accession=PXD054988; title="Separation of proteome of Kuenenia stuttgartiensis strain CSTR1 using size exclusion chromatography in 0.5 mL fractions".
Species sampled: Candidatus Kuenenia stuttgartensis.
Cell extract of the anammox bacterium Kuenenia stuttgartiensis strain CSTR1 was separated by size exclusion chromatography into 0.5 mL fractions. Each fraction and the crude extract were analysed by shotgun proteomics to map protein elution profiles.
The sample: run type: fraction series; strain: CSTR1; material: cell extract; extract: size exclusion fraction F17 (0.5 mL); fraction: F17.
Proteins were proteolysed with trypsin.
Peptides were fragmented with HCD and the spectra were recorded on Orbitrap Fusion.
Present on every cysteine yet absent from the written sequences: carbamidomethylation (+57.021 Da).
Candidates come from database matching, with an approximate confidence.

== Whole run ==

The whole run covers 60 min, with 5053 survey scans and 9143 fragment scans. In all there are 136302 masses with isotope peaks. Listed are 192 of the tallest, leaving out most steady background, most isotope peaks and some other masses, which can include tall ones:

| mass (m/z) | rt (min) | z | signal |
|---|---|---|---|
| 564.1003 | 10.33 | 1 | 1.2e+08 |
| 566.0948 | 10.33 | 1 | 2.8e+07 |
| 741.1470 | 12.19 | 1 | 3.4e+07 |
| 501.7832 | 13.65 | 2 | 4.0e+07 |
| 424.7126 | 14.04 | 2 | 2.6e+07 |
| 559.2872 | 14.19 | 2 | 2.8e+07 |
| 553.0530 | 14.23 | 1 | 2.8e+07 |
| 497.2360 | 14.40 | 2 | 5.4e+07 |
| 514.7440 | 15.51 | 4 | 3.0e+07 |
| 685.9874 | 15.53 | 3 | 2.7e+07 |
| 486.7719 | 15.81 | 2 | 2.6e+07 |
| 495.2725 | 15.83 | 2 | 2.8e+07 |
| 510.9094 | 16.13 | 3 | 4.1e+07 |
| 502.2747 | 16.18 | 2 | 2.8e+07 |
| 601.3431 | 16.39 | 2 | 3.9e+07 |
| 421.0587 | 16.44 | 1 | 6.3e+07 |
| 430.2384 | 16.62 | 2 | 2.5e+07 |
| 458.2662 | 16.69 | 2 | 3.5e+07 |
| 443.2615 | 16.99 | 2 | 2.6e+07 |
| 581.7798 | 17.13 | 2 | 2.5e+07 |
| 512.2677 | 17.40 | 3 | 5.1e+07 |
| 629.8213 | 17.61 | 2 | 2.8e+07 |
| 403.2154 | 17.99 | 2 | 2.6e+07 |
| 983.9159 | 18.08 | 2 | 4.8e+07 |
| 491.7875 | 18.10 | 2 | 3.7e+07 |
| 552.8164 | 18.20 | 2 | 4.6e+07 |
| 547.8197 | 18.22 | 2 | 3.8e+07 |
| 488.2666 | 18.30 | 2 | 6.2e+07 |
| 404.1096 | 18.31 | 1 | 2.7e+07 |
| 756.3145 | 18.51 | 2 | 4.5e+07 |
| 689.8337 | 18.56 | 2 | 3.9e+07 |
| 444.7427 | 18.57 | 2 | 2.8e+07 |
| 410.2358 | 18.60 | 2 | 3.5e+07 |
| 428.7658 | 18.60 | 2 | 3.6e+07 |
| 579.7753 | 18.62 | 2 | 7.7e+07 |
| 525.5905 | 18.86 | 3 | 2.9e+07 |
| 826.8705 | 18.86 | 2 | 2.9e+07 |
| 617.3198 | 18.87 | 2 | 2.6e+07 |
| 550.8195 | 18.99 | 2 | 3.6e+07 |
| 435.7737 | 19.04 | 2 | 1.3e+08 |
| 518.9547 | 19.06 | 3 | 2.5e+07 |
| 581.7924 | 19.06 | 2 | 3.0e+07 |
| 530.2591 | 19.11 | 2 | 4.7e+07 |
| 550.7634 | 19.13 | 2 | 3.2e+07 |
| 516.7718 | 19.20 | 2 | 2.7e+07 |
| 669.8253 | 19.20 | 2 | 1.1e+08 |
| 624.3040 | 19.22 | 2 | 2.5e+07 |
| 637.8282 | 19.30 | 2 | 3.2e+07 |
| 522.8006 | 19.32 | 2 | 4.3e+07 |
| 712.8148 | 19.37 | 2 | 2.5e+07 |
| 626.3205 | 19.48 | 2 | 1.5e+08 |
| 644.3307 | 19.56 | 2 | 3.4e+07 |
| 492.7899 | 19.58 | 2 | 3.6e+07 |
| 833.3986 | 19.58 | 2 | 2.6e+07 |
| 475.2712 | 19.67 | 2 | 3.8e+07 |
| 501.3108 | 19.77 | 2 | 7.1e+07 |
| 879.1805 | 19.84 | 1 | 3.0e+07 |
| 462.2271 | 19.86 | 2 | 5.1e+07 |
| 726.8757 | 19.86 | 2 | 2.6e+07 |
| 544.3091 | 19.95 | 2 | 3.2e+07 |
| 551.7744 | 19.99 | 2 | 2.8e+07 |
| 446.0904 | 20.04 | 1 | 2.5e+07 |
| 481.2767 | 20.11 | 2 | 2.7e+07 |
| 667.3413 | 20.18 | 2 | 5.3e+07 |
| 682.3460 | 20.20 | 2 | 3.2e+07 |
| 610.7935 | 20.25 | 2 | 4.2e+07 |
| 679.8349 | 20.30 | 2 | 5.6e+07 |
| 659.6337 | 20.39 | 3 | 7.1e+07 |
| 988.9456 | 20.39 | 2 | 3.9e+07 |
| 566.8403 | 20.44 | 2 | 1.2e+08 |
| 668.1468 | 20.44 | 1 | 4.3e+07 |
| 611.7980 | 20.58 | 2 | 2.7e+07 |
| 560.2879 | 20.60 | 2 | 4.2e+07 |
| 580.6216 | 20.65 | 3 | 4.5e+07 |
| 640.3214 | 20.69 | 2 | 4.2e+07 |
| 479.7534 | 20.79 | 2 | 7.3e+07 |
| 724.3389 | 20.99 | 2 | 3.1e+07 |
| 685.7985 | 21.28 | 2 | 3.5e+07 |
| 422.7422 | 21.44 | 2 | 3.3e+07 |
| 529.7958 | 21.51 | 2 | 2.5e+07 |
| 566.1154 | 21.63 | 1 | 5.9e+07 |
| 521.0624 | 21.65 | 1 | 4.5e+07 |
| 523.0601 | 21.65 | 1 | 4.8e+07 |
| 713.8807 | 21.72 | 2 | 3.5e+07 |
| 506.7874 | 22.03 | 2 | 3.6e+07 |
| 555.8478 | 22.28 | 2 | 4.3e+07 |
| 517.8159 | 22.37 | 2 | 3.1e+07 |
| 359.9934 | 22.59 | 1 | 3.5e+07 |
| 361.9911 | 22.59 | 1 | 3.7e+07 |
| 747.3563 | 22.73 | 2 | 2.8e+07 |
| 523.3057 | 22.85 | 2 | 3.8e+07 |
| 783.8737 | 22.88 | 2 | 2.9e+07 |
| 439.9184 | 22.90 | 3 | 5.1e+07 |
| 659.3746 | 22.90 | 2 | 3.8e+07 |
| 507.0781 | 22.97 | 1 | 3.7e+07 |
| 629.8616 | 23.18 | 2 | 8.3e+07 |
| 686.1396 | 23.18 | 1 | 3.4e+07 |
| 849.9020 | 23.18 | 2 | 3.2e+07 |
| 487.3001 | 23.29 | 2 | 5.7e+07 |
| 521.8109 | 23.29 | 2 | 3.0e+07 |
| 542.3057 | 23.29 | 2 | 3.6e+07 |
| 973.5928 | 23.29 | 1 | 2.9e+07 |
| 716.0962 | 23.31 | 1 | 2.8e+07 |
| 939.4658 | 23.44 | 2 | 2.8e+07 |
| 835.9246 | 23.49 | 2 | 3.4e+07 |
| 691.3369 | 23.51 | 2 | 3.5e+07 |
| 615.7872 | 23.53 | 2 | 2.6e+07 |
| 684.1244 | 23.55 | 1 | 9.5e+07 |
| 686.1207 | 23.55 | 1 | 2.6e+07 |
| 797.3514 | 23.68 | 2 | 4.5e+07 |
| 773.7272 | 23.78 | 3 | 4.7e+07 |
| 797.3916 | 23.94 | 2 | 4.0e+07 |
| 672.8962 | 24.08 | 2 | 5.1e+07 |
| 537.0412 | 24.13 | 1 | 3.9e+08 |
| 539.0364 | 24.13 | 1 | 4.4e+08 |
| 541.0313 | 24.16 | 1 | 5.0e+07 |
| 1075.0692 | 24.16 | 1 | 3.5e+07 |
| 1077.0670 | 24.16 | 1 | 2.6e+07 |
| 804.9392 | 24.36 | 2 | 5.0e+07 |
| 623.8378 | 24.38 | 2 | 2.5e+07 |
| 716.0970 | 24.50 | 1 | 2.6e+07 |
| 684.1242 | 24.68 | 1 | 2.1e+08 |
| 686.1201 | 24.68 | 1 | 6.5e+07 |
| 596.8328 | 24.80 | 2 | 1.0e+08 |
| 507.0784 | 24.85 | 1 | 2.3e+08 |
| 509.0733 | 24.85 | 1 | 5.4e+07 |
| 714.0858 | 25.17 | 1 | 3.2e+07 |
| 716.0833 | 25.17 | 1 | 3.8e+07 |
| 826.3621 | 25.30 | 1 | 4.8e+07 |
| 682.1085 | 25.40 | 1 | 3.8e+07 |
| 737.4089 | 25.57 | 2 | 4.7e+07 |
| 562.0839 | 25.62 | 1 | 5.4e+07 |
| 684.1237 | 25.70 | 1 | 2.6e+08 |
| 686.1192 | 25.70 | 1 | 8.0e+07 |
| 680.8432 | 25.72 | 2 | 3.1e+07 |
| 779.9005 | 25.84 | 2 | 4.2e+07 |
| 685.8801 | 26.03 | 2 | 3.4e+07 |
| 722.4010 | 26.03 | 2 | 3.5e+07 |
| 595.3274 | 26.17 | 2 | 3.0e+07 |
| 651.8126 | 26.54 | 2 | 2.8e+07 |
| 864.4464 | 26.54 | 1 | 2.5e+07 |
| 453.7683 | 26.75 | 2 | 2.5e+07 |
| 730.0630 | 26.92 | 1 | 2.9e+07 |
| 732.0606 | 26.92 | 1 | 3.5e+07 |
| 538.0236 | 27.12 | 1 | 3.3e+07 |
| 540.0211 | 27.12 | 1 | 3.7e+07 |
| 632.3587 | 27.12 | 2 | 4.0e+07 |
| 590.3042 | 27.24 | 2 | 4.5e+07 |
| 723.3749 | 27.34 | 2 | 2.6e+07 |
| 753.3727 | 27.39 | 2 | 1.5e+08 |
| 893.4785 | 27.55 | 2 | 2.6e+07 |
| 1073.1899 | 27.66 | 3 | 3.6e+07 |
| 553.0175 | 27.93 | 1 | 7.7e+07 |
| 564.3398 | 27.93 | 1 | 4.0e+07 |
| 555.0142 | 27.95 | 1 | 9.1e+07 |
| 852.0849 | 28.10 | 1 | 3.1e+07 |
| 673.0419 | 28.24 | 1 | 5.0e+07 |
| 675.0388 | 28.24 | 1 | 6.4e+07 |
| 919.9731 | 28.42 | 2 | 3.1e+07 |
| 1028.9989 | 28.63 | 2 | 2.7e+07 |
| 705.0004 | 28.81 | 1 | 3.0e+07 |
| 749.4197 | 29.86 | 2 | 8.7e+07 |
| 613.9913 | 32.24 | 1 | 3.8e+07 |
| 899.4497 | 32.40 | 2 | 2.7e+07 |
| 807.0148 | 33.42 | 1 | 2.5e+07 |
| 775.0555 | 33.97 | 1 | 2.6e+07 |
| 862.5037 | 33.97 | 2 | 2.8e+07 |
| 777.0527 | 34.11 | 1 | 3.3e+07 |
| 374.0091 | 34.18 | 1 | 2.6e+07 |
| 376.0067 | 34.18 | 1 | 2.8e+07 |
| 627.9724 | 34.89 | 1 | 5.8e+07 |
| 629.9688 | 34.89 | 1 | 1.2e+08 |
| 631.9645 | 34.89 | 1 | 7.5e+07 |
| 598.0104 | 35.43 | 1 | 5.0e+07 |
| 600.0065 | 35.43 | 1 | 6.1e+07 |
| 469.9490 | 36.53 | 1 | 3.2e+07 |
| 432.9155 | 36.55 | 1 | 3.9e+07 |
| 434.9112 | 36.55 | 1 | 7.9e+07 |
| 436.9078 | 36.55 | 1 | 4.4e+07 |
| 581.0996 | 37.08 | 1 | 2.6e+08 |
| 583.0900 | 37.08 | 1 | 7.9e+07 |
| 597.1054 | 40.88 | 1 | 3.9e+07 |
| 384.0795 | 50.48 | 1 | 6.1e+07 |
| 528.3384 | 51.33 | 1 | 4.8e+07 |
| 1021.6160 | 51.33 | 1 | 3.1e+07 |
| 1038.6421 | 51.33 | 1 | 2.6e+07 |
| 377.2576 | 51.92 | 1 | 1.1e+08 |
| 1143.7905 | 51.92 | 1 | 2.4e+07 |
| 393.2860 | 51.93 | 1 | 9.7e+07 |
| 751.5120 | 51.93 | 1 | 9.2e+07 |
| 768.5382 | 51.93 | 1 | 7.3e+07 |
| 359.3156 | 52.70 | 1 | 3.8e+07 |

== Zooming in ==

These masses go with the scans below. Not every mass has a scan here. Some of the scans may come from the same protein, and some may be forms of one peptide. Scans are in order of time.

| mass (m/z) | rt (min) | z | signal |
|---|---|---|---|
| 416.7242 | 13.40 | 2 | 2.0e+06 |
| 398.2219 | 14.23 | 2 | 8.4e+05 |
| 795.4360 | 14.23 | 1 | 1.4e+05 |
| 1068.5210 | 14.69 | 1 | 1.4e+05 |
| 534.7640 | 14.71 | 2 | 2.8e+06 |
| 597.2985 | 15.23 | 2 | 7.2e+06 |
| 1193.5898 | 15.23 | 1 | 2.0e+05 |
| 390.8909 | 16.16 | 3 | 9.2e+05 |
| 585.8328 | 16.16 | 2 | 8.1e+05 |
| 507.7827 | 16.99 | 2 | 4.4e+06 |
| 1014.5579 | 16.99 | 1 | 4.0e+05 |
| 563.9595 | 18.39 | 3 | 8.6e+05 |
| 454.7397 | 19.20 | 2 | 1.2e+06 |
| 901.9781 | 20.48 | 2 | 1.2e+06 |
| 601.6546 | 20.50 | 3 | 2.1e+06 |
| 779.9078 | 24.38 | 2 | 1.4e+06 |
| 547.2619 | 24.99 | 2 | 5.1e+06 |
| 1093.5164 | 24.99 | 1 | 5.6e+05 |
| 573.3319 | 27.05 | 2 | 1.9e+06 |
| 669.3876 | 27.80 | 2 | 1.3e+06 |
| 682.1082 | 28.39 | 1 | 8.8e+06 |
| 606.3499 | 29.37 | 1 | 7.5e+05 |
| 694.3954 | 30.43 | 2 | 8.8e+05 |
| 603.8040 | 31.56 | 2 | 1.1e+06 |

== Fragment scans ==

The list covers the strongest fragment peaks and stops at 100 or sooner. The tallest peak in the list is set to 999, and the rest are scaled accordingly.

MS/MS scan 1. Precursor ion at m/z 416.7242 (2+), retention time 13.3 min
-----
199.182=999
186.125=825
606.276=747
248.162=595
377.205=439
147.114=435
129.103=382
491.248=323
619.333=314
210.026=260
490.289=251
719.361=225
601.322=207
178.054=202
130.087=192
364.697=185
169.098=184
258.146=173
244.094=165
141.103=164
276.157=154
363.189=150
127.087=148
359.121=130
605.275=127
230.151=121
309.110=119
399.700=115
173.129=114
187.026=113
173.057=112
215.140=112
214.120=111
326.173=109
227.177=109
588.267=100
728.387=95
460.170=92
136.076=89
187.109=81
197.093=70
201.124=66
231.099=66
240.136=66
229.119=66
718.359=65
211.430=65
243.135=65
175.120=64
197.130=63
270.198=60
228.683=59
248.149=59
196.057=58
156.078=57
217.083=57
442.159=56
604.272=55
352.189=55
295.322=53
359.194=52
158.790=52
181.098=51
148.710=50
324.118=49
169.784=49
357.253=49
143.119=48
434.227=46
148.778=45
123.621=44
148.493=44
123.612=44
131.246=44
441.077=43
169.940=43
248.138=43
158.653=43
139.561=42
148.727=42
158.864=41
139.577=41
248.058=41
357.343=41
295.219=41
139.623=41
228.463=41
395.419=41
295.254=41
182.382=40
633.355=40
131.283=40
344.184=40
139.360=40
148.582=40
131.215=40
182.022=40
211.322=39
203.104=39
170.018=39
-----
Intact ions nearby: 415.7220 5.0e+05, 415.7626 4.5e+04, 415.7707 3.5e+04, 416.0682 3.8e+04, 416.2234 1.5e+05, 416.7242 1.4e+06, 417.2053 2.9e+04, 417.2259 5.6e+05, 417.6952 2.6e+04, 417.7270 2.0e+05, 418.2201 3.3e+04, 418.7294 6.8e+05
Identified fragments: {"y1": 147.114, "y2": 276.157, "y3": 377.205, "y4": 490.289, "y5": 619.333, "b2": 214.120, "y1-H2O": 129.103, "y1-NH3": 130.087, "y2-H2O": 258.146, "y3-H2O": 359.194, "y5-H2O": 601.322, "b2-NH3": 197.093, "a2": 186.125, "int(EIT-H2O)": 326.173, "int(EIT)": 344.184}
Peptide: NVEITEK
Conf.: 85%
Could also be: none found

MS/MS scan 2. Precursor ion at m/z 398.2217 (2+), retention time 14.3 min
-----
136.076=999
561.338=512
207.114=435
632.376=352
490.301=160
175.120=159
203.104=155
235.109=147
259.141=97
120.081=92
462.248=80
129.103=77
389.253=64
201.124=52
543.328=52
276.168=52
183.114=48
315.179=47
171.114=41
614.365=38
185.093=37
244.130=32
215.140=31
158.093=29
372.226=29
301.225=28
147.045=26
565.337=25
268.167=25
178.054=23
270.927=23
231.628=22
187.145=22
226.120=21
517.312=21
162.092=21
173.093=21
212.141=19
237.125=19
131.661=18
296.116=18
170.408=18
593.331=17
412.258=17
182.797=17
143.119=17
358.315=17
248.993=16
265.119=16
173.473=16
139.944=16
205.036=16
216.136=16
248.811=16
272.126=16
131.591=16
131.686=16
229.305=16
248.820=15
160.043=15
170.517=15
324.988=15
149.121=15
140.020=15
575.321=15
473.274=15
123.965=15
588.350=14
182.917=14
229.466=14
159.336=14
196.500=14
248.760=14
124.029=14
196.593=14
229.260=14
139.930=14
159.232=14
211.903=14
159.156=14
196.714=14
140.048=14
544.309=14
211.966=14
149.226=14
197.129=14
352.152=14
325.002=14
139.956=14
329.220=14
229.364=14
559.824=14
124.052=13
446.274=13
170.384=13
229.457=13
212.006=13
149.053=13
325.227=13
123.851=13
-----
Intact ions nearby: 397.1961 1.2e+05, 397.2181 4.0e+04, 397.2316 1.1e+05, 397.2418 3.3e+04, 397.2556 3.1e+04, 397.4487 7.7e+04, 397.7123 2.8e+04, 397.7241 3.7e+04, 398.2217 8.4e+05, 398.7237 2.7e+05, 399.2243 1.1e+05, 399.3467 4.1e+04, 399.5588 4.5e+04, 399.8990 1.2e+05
Identified fragments: {"y1": 175.120, "y2": 276.168, "y3": 389.253, "y4": 490.301, "y5": 561.338, "y6": 632.376, "b2": 235.109, "y1-NH3": 158.093, "y2-NH3": 259.141, "y3-NH3": 372.226, "y4-NH3": 473.274, "y5-H2O": 543.328, "y5-NH3": 544.309, "y6-H2O": 614.365, "a2": 207.114, "int(AT)": 173.093, "int(TI-CO)": 187.145, "int(TI-H2O)": 197.129, "int(TI)": 215.140, "int(AAT-H2O)": 226.120, "int(AAT)": 244.130, "Imm-Y": 136.076}
Peptide: YAATITR
Conf.: 99%
Could also be: none found

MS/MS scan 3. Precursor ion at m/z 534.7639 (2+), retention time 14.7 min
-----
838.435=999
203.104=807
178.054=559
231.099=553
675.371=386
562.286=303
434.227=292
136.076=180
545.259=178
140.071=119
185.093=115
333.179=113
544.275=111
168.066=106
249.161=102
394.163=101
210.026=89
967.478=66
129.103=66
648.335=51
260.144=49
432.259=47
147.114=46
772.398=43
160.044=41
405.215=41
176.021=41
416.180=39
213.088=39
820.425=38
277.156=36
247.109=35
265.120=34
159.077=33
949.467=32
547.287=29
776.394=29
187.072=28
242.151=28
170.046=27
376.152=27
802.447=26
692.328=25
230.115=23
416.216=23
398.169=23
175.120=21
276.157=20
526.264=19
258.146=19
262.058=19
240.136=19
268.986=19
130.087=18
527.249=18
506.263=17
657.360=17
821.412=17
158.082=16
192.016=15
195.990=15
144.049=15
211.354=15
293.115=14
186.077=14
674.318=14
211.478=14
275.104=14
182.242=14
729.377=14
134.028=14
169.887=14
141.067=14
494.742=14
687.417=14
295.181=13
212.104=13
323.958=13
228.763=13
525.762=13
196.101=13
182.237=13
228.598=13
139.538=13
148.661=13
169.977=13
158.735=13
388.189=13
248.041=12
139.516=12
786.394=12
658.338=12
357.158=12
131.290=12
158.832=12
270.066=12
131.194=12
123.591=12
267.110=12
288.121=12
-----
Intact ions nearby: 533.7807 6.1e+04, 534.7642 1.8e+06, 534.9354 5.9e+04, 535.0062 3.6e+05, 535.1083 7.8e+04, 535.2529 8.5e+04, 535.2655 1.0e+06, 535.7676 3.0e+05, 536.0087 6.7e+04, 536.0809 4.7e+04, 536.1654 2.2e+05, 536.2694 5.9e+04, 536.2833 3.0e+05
Identified fragments: {"y1": 147.114, "y2": 276.157, "y3": 333.179, "y4": 434.227, "y5": 562.286, "y6": 675.371, "y7": 838.435, "y8": 967.478, "b2": 231.099, "b3": 394.163, "y1-H2O": 129.103, "y1-NH3": 130.087, "y2-H2O": 258.146, "y4-H2O": 416.216, "y5-H2O": 544.275, "y5-NH3": 545.259, "y6-H2O": 657.360, "y6-NH3": 658.338, "y7-H2O": 820.425, "y7-NH3": 821.412, "y8-H2O": 949.467, "b2-H2O": 213.088, "b3-H2O": 376.152, "a2": 203.104, "parent-H2O^2+": 525.762, "int(TG-H2O)": 141.067, "int(TG)": 159.077, "int(GE)": 187.072, "int(QT-H2O)": 212.104, "int(QT)": 230.115, "int(IQ)": 242.151, "int(YI-CO)": 249.161, "int(EY-CO)": 265.120, "int(EY-H2O)": 275.104, "int(YI)": 277.156, "int(TGE)": 288.121, "int(EY)": 293.115, "int(YIQ)": 405.215, "int(QTGE)": 416.180, "int(YIQT)": 506.263, "Imm-Y": 136.076}
Peptide: TEYIQTGEK
Conf.: 99%
Could also be: none found

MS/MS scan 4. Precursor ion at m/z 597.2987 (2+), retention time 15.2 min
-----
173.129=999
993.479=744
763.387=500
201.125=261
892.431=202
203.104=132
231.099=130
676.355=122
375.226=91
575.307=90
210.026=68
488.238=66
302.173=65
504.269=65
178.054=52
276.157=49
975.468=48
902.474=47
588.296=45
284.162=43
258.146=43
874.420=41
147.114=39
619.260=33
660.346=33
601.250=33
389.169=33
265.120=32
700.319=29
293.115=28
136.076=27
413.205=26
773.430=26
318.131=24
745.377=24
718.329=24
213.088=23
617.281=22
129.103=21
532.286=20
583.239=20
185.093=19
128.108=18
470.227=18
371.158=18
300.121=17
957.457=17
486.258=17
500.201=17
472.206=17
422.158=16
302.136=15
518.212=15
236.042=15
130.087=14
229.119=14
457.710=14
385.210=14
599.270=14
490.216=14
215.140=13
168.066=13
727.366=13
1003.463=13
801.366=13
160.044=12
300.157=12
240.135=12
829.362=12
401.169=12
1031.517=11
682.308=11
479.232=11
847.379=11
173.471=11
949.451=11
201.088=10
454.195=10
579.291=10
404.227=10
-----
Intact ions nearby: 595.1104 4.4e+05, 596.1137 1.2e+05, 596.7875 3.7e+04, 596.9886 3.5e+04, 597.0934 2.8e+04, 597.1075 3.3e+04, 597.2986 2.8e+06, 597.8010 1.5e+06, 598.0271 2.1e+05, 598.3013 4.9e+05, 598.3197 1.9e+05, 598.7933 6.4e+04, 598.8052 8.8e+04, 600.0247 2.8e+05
Identified fragments: {"y1": 147.114, "y2": 276.157, "y3": 375.226, "y4": 504.269, "y5": 575.307, "y6": 676.355, "y7": 763.387, "y8": 892.431, "y9": 993.479, "b2": 201.125, "b3": 302.173, "y1-H2O": 129.103, "y1-NH3": 130.087, "y2-H2O": 258.146, "y4-H2O": 486.258, "y7-H2O": 745.377, "y8-H2O": 874.420, "y9-H2O": 975.468, "y9-H2O^2+": 488.238, "b3-H2O": 284.162, "b4-H2O": 413.205, "b8-H2O": 801.366, "a2": 173.129, "parent-H2O^2+": 588.296, "int(AE)": 201.088, "int(TE-CO)": 203.104, "int(TE-H2O)": 213.088, "int(IT)": 215.140, "int(EV)": 229.119, "int(TE)": 231.099, "int(TES-H2O)": 300.121, "int(AEV)": 300.157, "int(TAE)": 302.136, "int(TES)": 318.131, "int(ESTA)": 389.169}
Peptide: SITESTAEVEK
Conf.: 99%
Could also be: none found

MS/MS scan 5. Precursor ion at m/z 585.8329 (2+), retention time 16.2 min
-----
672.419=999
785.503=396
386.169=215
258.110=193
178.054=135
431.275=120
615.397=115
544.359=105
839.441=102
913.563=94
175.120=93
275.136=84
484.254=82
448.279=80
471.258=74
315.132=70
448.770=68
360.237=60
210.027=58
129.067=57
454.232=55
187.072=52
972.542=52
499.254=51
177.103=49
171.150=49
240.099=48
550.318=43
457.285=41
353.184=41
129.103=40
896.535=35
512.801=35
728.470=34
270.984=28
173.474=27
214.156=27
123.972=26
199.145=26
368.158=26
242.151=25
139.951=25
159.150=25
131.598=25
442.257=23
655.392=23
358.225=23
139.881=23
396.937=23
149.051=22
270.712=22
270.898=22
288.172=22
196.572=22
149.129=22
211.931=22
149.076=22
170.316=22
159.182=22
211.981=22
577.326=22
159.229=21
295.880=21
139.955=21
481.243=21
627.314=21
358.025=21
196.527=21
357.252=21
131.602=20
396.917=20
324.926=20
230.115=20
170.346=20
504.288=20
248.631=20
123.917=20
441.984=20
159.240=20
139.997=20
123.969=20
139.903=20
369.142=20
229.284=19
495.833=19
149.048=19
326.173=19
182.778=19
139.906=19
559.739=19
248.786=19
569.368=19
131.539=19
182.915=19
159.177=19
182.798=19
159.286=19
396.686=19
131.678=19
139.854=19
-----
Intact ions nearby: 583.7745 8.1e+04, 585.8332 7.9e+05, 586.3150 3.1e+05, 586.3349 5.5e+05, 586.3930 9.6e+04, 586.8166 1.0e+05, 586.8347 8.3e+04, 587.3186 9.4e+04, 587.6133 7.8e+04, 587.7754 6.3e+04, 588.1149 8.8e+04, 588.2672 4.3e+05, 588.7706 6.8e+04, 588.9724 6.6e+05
Identified fragments: {"y1": 175.120, "y3": 360.237, "y4": 431.275, "y5": 544.359, "y6": 615.397, "y7": 672.419, "y8": 785.503, "y9": 913.563, "y9^2+": 457.285, "y11^2+": 550.318, "b2": 129.067, "b3": 258.110, "b4": 386.169, "b5": 499.254, "b7": 627.314, "y7-NH3": 655.392, "y9-NH3": 896.535, "y9-NH3^2+": 448.770, "y10-H2O^2+": 512.801, "b3-H2O": 240.099, "b4-H2O": 368.158, "b4-NH3": 369.142, "b5-H2O": 481.243, "a3": 230.115, "a5": 471.258, "parent-NH3^2+": 577.326, "int(GE)": 187.072, "int(QI-CO)": 214.156, "int(QI)": 242.151, "int(GEQ)": 315.132}
Peptide: AGEQIGAIAGKR
Conf.: 99%
Could also be: none found

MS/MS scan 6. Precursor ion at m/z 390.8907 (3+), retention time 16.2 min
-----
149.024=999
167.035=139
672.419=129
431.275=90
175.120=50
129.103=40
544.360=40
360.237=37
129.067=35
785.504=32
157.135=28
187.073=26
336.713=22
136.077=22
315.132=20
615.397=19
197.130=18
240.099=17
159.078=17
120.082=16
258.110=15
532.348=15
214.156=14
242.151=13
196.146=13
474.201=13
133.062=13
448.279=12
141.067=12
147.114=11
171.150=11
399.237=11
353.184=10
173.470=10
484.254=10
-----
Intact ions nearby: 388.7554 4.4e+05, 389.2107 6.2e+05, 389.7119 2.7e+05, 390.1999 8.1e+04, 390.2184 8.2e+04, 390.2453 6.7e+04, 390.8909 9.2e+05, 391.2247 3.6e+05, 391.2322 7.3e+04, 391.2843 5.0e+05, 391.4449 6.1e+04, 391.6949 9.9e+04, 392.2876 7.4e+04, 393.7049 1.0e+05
The same neutral mass as scan 5, in a different charge state and at about the same time. Recurring here: that scan's b3, y1, y3, y4, y5, y6, y7 and y8.
Identified fragments: {"y1": 175.120, "y3": 360.237, "y4": 431.275, "y5": 544.360, "y6": 615.397, "y7": 672.419, "y7^2+": 336.713, "y8": 785.504, "b2": 129.067, "b3": 258.110, "b3-H2O": 240.099, "int(IGA)": 242.151, "int(GEQ)": 315.132}
Peptide: AGEQIGAIAGKR
Conf.: 99%
Could also be: none found

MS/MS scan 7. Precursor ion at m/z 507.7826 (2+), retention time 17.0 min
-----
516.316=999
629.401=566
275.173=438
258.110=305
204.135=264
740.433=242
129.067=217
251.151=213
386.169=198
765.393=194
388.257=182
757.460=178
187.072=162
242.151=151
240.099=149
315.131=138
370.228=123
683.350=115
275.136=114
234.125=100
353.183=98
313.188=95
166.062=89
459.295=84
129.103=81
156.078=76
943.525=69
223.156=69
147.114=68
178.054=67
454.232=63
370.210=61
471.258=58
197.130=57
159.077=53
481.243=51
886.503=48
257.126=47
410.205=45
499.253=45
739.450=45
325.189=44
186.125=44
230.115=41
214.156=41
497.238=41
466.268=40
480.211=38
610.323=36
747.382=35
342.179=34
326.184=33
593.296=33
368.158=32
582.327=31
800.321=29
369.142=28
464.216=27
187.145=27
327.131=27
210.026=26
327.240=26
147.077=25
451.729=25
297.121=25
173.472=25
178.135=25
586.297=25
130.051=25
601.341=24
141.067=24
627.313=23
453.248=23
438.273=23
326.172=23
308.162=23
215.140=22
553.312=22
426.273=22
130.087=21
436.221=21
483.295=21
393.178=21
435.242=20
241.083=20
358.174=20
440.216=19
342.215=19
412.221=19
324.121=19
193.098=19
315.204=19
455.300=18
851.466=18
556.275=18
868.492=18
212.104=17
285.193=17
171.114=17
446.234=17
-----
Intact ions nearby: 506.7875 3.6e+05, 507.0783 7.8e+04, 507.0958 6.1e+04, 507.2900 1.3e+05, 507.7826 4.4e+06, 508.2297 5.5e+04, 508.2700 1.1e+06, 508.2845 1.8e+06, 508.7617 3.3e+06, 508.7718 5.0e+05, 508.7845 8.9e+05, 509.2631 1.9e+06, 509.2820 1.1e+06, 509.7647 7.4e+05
Compared with scan 6, the neutral mass is about 156.10 Da lighter. Recurring here: that scan's b2 and b3. Shifted by that mass: that scan's y3 to 204.135 (y2 here), y4 to 275.173 (y3 here), y5 to 388.257 (y4 here), y6 to 459.295 (y5 here), y7 to 516.316 (y6 here).
Identified fragments: {"y1": 147.114, "y2": 204.135, "y3": 275.173, "y4": 388.257, "y5": 459.295, "y6": 516.316, "y7": 629.401, "y7^2+": 315.204, "y8": 757.460, "y9": 886.503, "y10": 943.525, "b2": 129.067, "b3": 258.110, "b4": 386.169, "b5": 499.253, "b6": 556.275, "b7": 627.313, "y1-H2O": 129.103, "y1-NH3": 130.087, "y2-H2O": 186.125, "y8-NH3": 740.433, "y9-H2O": 868.492, "y9-NH3^2+": 435.242, "b3-H2O": 240.099, "b4-H2O": 368.158, "b4-NH3": 369.142, "b5-H2O": 481.243, "a3": 230.115, "a4": 358.174, "a5": 471.258, "int(GE-CO)": 159.077, "int(IG)": 171.114, "int(GE)": 187.072, "int(QI-CO)": 214.156, "int(QI)": 242.151, "int(GEQ-H2O)": 297.121, "int(GAIA)": 313.188, "int(GEQ)": 315.131, "int(QIGA)": 370.210}
Peptide: AGEQIGAIAGK
Conf.: 99%
Could also be: none found

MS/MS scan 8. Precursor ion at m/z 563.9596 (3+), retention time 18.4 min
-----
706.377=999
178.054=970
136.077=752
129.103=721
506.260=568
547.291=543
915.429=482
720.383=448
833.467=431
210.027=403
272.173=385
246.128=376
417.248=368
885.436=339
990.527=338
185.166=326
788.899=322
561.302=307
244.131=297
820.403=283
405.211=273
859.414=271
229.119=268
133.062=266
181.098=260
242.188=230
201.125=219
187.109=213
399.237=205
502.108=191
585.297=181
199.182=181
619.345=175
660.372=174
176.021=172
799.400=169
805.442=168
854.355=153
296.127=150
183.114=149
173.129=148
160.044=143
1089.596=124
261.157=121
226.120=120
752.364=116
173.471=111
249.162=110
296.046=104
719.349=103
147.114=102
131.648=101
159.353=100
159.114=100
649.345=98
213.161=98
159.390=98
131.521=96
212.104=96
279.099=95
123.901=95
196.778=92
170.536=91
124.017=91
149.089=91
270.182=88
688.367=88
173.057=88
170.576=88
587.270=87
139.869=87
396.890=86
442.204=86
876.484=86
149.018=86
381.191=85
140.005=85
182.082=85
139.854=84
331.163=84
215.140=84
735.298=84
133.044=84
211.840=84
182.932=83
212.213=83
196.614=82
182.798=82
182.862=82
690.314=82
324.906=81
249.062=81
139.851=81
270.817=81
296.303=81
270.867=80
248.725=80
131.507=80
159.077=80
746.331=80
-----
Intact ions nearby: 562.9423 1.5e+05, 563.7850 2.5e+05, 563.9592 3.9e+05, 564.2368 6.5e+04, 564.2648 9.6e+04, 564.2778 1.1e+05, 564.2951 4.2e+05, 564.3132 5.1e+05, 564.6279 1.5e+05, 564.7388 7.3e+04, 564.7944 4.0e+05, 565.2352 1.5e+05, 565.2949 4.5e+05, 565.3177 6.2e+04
Identified fragments: {"y1": 147.114, "y2": 261.157, "y4": 405.211, "y5": 506.260, "y6": 619.345, "y7": 706.377, "y8": 805.442, "y9": 876.484, "y10": 990.527, "y11": 1089.596, "y15^2+": 788.899, "b2": 229.119, "b8": 885.436, "y1-H2O": 129.103, "y2-NH3": 244.131, "y3-NH3": 331.163, "y7-H2O": 688.367, "a2": 201.125}
Peptide: IDEDKVNAVSLTGSNK
Conf.: 99%
Could also be: none found

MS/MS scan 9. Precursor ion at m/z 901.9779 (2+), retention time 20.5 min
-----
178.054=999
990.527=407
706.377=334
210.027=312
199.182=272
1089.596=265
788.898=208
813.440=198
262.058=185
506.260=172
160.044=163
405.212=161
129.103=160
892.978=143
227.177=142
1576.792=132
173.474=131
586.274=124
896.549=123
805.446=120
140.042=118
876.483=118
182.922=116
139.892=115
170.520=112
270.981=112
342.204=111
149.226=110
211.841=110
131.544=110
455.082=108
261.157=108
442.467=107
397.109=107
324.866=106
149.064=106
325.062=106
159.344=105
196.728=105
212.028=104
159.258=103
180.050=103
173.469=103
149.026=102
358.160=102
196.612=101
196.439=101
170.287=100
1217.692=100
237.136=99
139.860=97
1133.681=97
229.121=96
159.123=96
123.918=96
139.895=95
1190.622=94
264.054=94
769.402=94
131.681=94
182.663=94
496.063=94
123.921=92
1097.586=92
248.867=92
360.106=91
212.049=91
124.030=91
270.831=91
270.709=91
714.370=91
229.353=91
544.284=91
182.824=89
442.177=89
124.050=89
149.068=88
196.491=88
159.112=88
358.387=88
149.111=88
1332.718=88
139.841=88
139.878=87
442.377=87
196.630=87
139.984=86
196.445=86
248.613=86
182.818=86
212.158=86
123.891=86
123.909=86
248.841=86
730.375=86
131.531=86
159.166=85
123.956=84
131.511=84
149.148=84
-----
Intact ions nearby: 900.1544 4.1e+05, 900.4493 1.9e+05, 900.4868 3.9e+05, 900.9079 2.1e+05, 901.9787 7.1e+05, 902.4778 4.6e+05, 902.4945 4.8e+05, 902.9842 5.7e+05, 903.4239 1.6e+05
Compared with scan 8, the neutral mass is about 113.08 Da heavier. Shared peaks include that scan's y4, y5, y7, y8, y9, y10, y11 and y15^2+. Shifted by that mass: that scan's b2 to 342.204 (b3 here).
Identified fragments: {"y2": 261.157, "y4": 405.212, "y5": 506.260, "y7": 706.377, "y8": 805.446, "y9": 876.483, "y10": 990.527, "y11": 1089.596, "y12": 1217.692, "y13": 1332.718, "y15": 1576.792, "y15^2+": 788.898, "b2": 227.177, "b3": 342.204, "b5": 586.274, "b6": 714.370, "b7": 813.440, "b10": 1097.586, "y1-H2O": 129.103, "a2": 199.182, "parent-H2O^2+": 892.978, "int(IDE)": 358.160, "int(DED)": 360.106}
Peptide: LIDEDKVNAVSLTGSNK
Conf.: 99%
Could also be: none found

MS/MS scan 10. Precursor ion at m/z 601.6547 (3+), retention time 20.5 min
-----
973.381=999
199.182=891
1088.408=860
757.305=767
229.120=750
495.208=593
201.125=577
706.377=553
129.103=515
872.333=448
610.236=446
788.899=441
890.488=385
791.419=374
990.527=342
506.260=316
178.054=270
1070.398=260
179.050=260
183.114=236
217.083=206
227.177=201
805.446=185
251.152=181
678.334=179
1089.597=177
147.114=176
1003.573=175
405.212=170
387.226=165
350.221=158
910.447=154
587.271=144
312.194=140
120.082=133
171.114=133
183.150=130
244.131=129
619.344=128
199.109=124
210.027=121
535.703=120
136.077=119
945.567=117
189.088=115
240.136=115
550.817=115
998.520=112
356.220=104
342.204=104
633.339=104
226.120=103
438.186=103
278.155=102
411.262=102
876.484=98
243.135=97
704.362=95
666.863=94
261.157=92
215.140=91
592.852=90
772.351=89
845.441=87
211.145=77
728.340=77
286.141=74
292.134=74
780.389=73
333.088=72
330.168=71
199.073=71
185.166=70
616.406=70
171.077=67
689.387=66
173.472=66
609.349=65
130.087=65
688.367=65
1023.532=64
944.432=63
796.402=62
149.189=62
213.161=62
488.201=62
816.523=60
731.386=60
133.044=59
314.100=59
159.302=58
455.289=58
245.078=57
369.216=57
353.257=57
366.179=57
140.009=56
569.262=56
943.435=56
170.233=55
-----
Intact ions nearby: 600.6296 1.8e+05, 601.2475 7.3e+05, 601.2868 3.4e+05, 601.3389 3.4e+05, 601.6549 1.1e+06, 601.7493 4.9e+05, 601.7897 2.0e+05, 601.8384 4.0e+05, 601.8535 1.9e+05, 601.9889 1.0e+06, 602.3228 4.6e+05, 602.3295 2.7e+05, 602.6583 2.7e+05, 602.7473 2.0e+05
Same neutral mass as scan 9, in a different charge state and at about the same time. Recurring here: that scan's y4, y5, y7, y8, y9, y10, y11 and y15^2+.
Identified fragments: {"y1": 147.114, "y2": 261.157, "y4": 405.212, "y5": 506.260, "y6": 619.344, "y7": 706.377, "y8": 805.446, "y9": 876.484, "y10": 990.527, "y11": 1089.597, "y12^2+": 609.349, "y13^2+": 666.863, "y14^2+": 731.386, "y15^2+": 788.899, "y16^2+": 845.441, "b2": 227.177, "b3": 342.204, "b9": 998.520, "y1-H2O": 129.103, "y1-NH3": 130.087, "y2-NH3": 244.131, "y7-H2O": 688.367, "y15-NH3^2+": 780.389, "a2": 199.182, "int(DEDK)": 488.201}
Peptide: LIDEDKVNAVSLTGSNK
Conf.: 99%
Could also be: none found

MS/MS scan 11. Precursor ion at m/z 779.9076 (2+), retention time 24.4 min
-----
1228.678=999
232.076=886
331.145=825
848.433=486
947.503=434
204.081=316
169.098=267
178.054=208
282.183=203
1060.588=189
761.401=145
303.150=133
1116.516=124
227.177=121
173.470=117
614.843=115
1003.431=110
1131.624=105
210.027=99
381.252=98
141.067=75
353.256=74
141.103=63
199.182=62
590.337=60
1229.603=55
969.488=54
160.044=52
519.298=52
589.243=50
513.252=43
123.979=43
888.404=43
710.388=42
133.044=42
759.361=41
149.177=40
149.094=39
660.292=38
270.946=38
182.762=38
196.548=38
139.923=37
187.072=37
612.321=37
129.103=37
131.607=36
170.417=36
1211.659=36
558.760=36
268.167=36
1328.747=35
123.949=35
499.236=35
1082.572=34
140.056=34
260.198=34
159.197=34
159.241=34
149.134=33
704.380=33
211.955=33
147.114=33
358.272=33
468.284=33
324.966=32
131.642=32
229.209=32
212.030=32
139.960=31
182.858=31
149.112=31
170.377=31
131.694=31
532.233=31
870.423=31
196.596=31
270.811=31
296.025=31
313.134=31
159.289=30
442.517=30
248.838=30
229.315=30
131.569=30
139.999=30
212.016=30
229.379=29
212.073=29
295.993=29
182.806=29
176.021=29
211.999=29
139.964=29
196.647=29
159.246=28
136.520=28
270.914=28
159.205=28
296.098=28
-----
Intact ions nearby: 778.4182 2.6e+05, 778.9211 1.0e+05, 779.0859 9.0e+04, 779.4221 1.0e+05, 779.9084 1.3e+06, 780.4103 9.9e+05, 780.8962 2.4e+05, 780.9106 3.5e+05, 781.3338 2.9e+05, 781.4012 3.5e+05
Identified fragments: {"y1": 147.114, "y2": 260.198, "y4": 519.298, "y5": 590.337, "y6": 704.380, "y7": 761.401, "y8": 848.433, "y9": 947.503, "y10": 1060.588, "y11": 1131.624, "y12": 1228.678, "y12^2+": 614.843, "b2": 232.076, "b3": 331.145, "b5": 499.236, "b6": 612.321, "b10": 969.488, "y1-H2O": 129.103, "y12-NH3": 1211.659, "b3-H2O": 313.134, "a1": 133.044, "a2": 204.081, "a3": 303.150, "int(PA-CO)": 141.103, "int(PA)": 169.098, "int(AVP)": 268.167, "int(PAI)": 282.183, "int(VPAI)": 381.252, "int(PAIVS)": 468.284}
Peptide: CAVPAIVSGNACVLK
Conf.: 99%
Could also be: none found

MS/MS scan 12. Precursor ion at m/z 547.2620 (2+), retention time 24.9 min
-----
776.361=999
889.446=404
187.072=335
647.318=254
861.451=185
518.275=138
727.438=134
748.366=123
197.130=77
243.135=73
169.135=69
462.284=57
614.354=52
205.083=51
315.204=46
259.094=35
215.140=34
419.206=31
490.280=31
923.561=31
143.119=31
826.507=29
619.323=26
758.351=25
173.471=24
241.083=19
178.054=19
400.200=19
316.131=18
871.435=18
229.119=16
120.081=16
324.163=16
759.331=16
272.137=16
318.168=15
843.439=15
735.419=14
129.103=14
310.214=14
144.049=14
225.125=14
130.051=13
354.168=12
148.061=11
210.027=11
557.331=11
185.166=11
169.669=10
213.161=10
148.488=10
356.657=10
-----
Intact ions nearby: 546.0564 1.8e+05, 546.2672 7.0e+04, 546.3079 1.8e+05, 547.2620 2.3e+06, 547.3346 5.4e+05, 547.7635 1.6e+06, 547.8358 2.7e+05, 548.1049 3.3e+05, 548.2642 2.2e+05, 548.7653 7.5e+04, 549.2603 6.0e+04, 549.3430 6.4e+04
Identified fragments: {"y2": 205.083, "y3": 318.168, "b2": 272.137, "b3": 419.206, "b4": 518.275, "b5": 647.318, "b5^2+": 324.163, "b6": 776.361, "b7": 889.446, "y2-H2O": 187.072, "b6-H2O": 758.351, "b6-NH3": 759.331, "b7-H2O": 871.435, "a4": 490.280, "a5": 619.323, "a6": 748.366, "a7": 861.451, "int(EL-CO)": 215.140, "int(EL-H2O)": 225.125, "int(VE)": 229.119, "int(EE-H2O)": 241.083, "int(EL)": 243.135, "int(EE)": 259.094, "Imm-F": 120.081}
Peptide: RDFVEELEG
Conf.: 99%
Could also be: none found

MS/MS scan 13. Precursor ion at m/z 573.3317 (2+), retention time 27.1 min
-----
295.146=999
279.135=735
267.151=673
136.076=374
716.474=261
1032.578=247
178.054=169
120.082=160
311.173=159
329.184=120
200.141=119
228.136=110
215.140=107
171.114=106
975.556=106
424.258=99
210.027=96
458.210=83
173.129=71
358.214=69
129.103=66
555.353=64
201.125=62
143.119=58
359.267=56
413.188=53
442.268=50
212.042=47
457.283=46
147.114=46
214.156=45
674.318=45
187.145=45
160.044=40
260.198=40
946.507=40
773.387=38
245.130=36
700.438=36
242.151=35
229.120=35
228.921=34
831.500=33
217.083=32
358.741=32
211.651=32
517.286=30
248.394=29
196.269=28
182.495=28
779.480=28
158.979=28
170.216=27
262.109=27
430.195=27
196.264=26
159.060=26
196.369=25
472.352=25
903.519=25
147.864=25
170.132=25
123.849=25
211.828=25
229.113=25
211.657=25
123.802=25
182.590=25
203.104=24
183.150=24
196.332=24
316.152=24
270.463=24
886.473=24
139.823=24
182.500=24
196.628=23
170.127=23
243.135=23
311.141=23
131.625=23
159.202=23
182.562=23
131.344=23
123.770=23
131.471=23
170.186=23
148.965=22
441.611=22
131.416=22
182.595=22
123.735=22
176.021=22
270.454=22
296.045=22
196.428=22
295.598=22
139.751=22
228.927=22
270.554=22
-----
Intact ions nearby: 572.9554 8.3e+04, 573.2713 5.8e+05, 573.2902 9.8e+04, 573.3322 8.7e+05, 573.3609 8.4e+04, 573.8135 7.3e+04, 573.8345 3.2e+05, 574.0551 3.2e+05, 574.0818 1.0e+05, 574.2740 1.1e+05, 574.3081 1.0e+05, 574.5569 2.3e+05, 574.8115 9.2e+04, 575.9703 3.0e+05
Identified fragments: {"y1": 147.114, "y2": 260.198, "y3": 359.267, "y4": 472.352, "y6": 716.474, "y6^2+": 358.741, "y7": 831.500, "y9": 975.556, "y10": 1032.578, "b2": 171.114, "b3": 228.136, "b5": 430.195, "b7": 674.318, "b9": 886.473, "y1-H2O": 129.103, "a2": 143.119, "a3": 200.141, "int(PFI)": 358.214, "int(PFIV)": 457.283, "Imm-F": 120.082}
Peptide: LGGSDPFIVLK
Conf.: 99%
Could also be: none found

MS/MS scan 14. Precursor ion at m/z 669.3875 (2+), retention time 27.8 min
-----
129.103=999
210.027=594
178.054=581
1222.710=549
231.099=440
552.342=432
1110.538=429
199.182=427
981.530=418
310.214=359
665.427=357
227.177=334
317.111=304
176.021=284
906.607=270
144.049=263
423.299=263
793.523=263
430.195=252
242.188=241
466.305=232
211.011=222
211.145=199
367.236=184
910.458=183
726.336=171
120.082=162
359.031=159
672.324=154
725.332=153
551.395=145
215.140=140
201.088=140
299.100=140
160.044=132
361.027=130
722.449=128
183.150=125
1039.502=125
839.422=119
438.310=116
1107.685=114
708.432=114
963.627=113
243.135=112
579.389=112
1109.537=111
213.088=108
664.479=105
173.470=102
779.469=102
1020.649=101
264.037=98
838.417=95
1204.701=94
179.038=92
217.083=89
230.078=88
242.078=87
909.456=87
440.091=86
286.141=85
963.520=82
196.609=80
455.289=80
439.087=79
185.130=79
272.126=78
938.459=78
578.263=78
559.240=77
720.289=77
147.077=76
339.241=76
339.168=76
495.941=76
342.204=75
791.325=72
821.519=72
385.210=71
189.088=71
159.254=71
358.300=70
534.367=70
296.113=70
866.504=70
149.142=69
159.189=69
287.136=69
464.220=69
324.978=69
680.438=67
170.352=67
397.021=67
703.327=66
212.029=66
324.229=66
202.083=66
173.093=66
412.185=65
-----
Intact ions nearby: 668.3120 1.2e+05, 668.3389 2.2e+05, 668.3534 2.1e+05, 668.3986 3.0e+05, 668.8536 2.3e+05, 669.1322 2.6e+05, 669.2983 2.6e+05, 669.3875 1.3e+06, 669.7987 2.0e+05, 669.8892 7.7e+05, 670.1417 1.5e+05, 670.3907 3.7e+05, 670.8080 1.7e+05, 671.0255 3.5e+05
Identified fragments: {"y2": 231.099, "b2": 242.188, "b3": 339.241, "b5": 551.395, "b6": 664.479, "b7": 793.523, "b8": 906.607, "b9": 963.627, "b10": 1020.649, "b11": 1107.685, "b12": 1222.710, "y2-H2O": 213.088, "y10-H2O": 981.530, "b5-NH3": 534.367, "b6-NH3^2+": 324.229, "b12-H2O": 1204.701}
Peptide: IKPIVLELGGSDP
Conf.: 99%
Could also be: none found

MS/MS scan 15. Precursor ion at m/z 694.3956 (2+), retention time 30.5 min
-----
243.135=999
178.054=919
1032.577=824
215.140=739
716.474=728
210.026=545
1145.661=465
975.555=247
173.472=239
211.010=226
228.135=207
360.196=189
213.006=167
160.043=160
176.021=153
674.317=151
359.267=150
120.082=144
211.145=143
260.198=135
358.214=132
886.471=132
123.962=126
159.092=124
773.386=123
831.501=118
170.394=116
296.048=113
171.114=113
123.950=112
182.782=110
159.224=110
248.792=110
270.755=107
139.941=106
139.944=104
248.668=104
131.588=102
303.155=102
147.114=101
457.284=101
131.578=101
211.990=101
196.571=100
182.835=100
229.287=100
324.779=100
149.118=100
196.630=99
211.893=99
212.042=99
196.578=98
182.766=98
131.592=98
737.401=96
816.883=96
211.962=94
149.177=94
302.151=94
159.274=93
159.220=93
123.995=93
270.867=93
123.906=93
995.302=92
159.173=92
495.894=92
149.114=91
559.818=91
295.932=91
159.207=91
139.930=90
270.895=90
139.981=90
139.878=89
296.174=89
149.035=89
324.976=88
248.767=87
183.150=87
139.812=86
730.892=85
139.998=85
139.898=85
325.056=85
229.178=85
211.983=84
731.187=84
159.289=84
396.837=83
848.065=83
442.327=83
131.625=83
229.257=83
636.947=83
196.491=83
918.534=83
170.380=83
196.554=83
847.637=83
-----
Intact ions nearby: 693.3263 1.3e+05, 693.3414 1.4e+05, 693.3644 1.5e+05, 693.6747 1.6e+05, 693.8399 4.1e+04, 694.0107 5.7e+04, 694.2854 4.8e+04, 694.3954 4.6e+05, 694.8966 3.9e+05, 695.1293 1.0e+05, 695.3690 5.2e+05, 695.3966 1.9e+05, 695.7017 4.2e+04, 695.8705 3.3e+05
Compared with scan 13, this peptide measures about 242.13 Da heavier. The peaks in common include that scan's y1, y2, y3, y6, y7, y9 and y10.
Identified fragments: {"y1": 147.114, "y2": 260.198, "y3": 359.267, "y6": 716.474, "y7": 831.501, "y8": 918.534, "y9": 975.555, "y10": 1032.577, "y11": 1145.661, "b2": 243.135, "a2": 215.140, "int(LGG)": 228.135, "int(PFI)": 358.214, "int(PFIV)": 457.284, "Imm-F": 120.082}
Peptide: LELGGSDPFIVLK
Conf.: 99%
Could also be: none found

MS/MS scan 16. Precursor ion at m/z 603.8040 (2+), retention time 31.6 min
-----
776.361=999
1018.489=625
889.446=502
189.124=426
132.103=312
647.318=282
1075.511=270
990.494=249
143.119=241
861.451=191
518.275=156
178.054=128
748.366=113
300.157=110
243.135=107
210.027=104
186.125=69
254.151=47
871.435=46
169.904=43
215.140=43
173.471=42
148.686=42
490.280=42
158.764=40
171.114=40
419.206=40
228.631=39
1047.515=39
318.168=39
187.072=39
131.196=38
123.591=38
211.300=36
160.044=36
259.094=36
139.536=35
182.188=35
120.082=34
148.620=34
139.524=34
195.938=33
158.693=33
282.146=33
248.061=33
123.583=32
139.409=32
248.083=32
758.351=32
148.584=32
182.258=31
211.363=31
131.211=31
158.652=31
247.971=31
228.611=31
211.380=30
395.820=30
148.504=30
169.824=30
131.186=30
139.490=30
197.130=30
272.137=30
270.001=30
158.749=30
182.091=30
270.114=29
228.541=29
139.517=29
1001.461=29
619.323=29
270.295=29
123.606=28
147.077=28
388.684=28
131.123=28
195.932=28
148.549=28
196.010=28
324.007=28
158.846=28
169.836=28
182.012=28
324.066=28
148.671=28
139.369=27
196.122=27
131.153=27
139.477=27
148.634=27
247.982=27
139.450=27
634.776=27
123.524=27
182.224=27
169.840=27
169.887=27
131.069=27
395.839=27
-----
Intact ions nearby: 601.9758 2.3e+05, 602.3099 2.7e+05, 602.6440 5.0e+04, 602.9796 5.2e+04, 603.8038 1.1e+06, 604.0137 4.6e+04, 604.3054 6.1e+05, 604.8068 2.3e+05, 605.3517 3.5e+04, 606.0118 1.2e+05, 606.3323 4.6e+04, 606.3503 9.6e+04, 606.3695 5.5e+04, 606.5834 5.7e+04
Against scan 12, this peptide measures about 113.08 Da heavier. Shared peaks include that scan's b2, b3, b4, b5, b6 and b7. Shifted by that mass: scan 12's y2 to 318.168 (y3 here).
Identified fragments: {"y1": 132.103, "y2": 189.124, "y3": 318.168, "b2": 272.137, "b3": 419.206, "b4": 518.275, "b5": 647.318, "b6": 776.361, "b6^2+": 388.684, "b7": 889.446, "b8": 1018.489, "b9": 1075.511, "y2-H2O": 171.114, "y3-H2O": 300.157, "b6-H2O": 758.351, "b7-H2O": 871.435, "b8-NH3": 1001.461, "a4": 490.280, "a5": 619.323, "a6": 748.366, "a7": 861.451, "a8": 990.494, "a9": 1047.515, "int(EG)": 187.072, "int(EL-CO)": 215.140, "int(EL)": 243.135, "int(EE)": 259.094, "Imm-F": 120.082}
Peptide: RDFVEELEGL
Conf.: 99%
Could also be: none found

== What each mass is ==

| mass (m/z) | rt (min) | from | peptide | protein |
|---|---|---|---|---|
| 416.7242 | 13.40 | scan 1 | NVEITEK | gabD |
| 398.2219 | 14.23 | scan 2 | YAATITR | gabD |
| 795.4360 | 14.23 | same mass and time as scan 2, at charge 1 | YAATITR | gabD |
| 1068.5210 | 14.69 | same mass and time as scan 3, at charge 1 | TEYIQTGEK | gabD |
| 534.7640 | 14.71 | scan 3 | TEYIQTGEK | gabD |
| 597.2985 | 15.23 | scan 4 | SITESTAEVEK | gabD |
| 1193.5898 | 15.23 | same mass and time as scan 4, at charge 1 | SITESTAEVEK | gabD |
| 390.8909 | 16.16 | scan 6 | AGEQIGAIAGKR | gabD |
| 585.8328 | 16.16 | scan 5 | AGEQIGAIAGKR | gabD |
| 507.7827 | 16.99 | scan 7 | AGEQIGAIAGK | gabD |
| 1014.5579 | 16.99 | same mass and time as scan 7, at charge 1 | AGEQIGAIAGK | gabD |
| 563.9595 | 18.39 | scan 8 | IDEDKVNAVSLTGSNK | gabD |
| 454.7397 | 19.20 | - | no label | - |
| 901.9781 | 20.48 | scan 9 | LIDEDKVNAVSLTGSNK | gabD |
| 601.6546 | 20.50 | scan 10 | LIDEDKVNAVSLTGSNK | gabD |
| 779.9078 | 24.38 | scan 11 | CAVPAIVSGNACVLK | gabD |
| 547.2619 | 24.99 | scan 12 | RDFVEELEG | gabD |
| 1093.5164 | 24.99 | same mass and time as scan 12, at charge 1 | RDFVEELEG | gabD |
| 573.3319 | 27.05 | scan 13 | LGGSDPFIVLK | gabD |
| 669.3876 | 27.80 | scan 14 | IKPIVLELGGSDP | gabD |
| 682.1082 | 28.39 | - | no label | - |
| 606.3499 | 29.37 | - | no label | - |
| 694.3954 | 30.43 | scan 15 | LELGGSDPFIVLK | gabD |
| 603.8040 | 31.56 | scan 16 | RDFVEELEGL | gabD |

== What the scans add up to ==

- Scans 1, 2, 3, 4, 5, 6, 7, 8, 9, 10, 11, 12, 13, 14, 15 and 16: 14 peptides of Putative succinate-semialdehyde dehydrogenase [NADP(+)] (gabD, A0A6G7GTI6, Kuenenia stuttgartiensis). These scans cover residues 41-47, 65-71, 76-86, 104-112, 140-154, 193-239 and 307-316 of its 455 residues.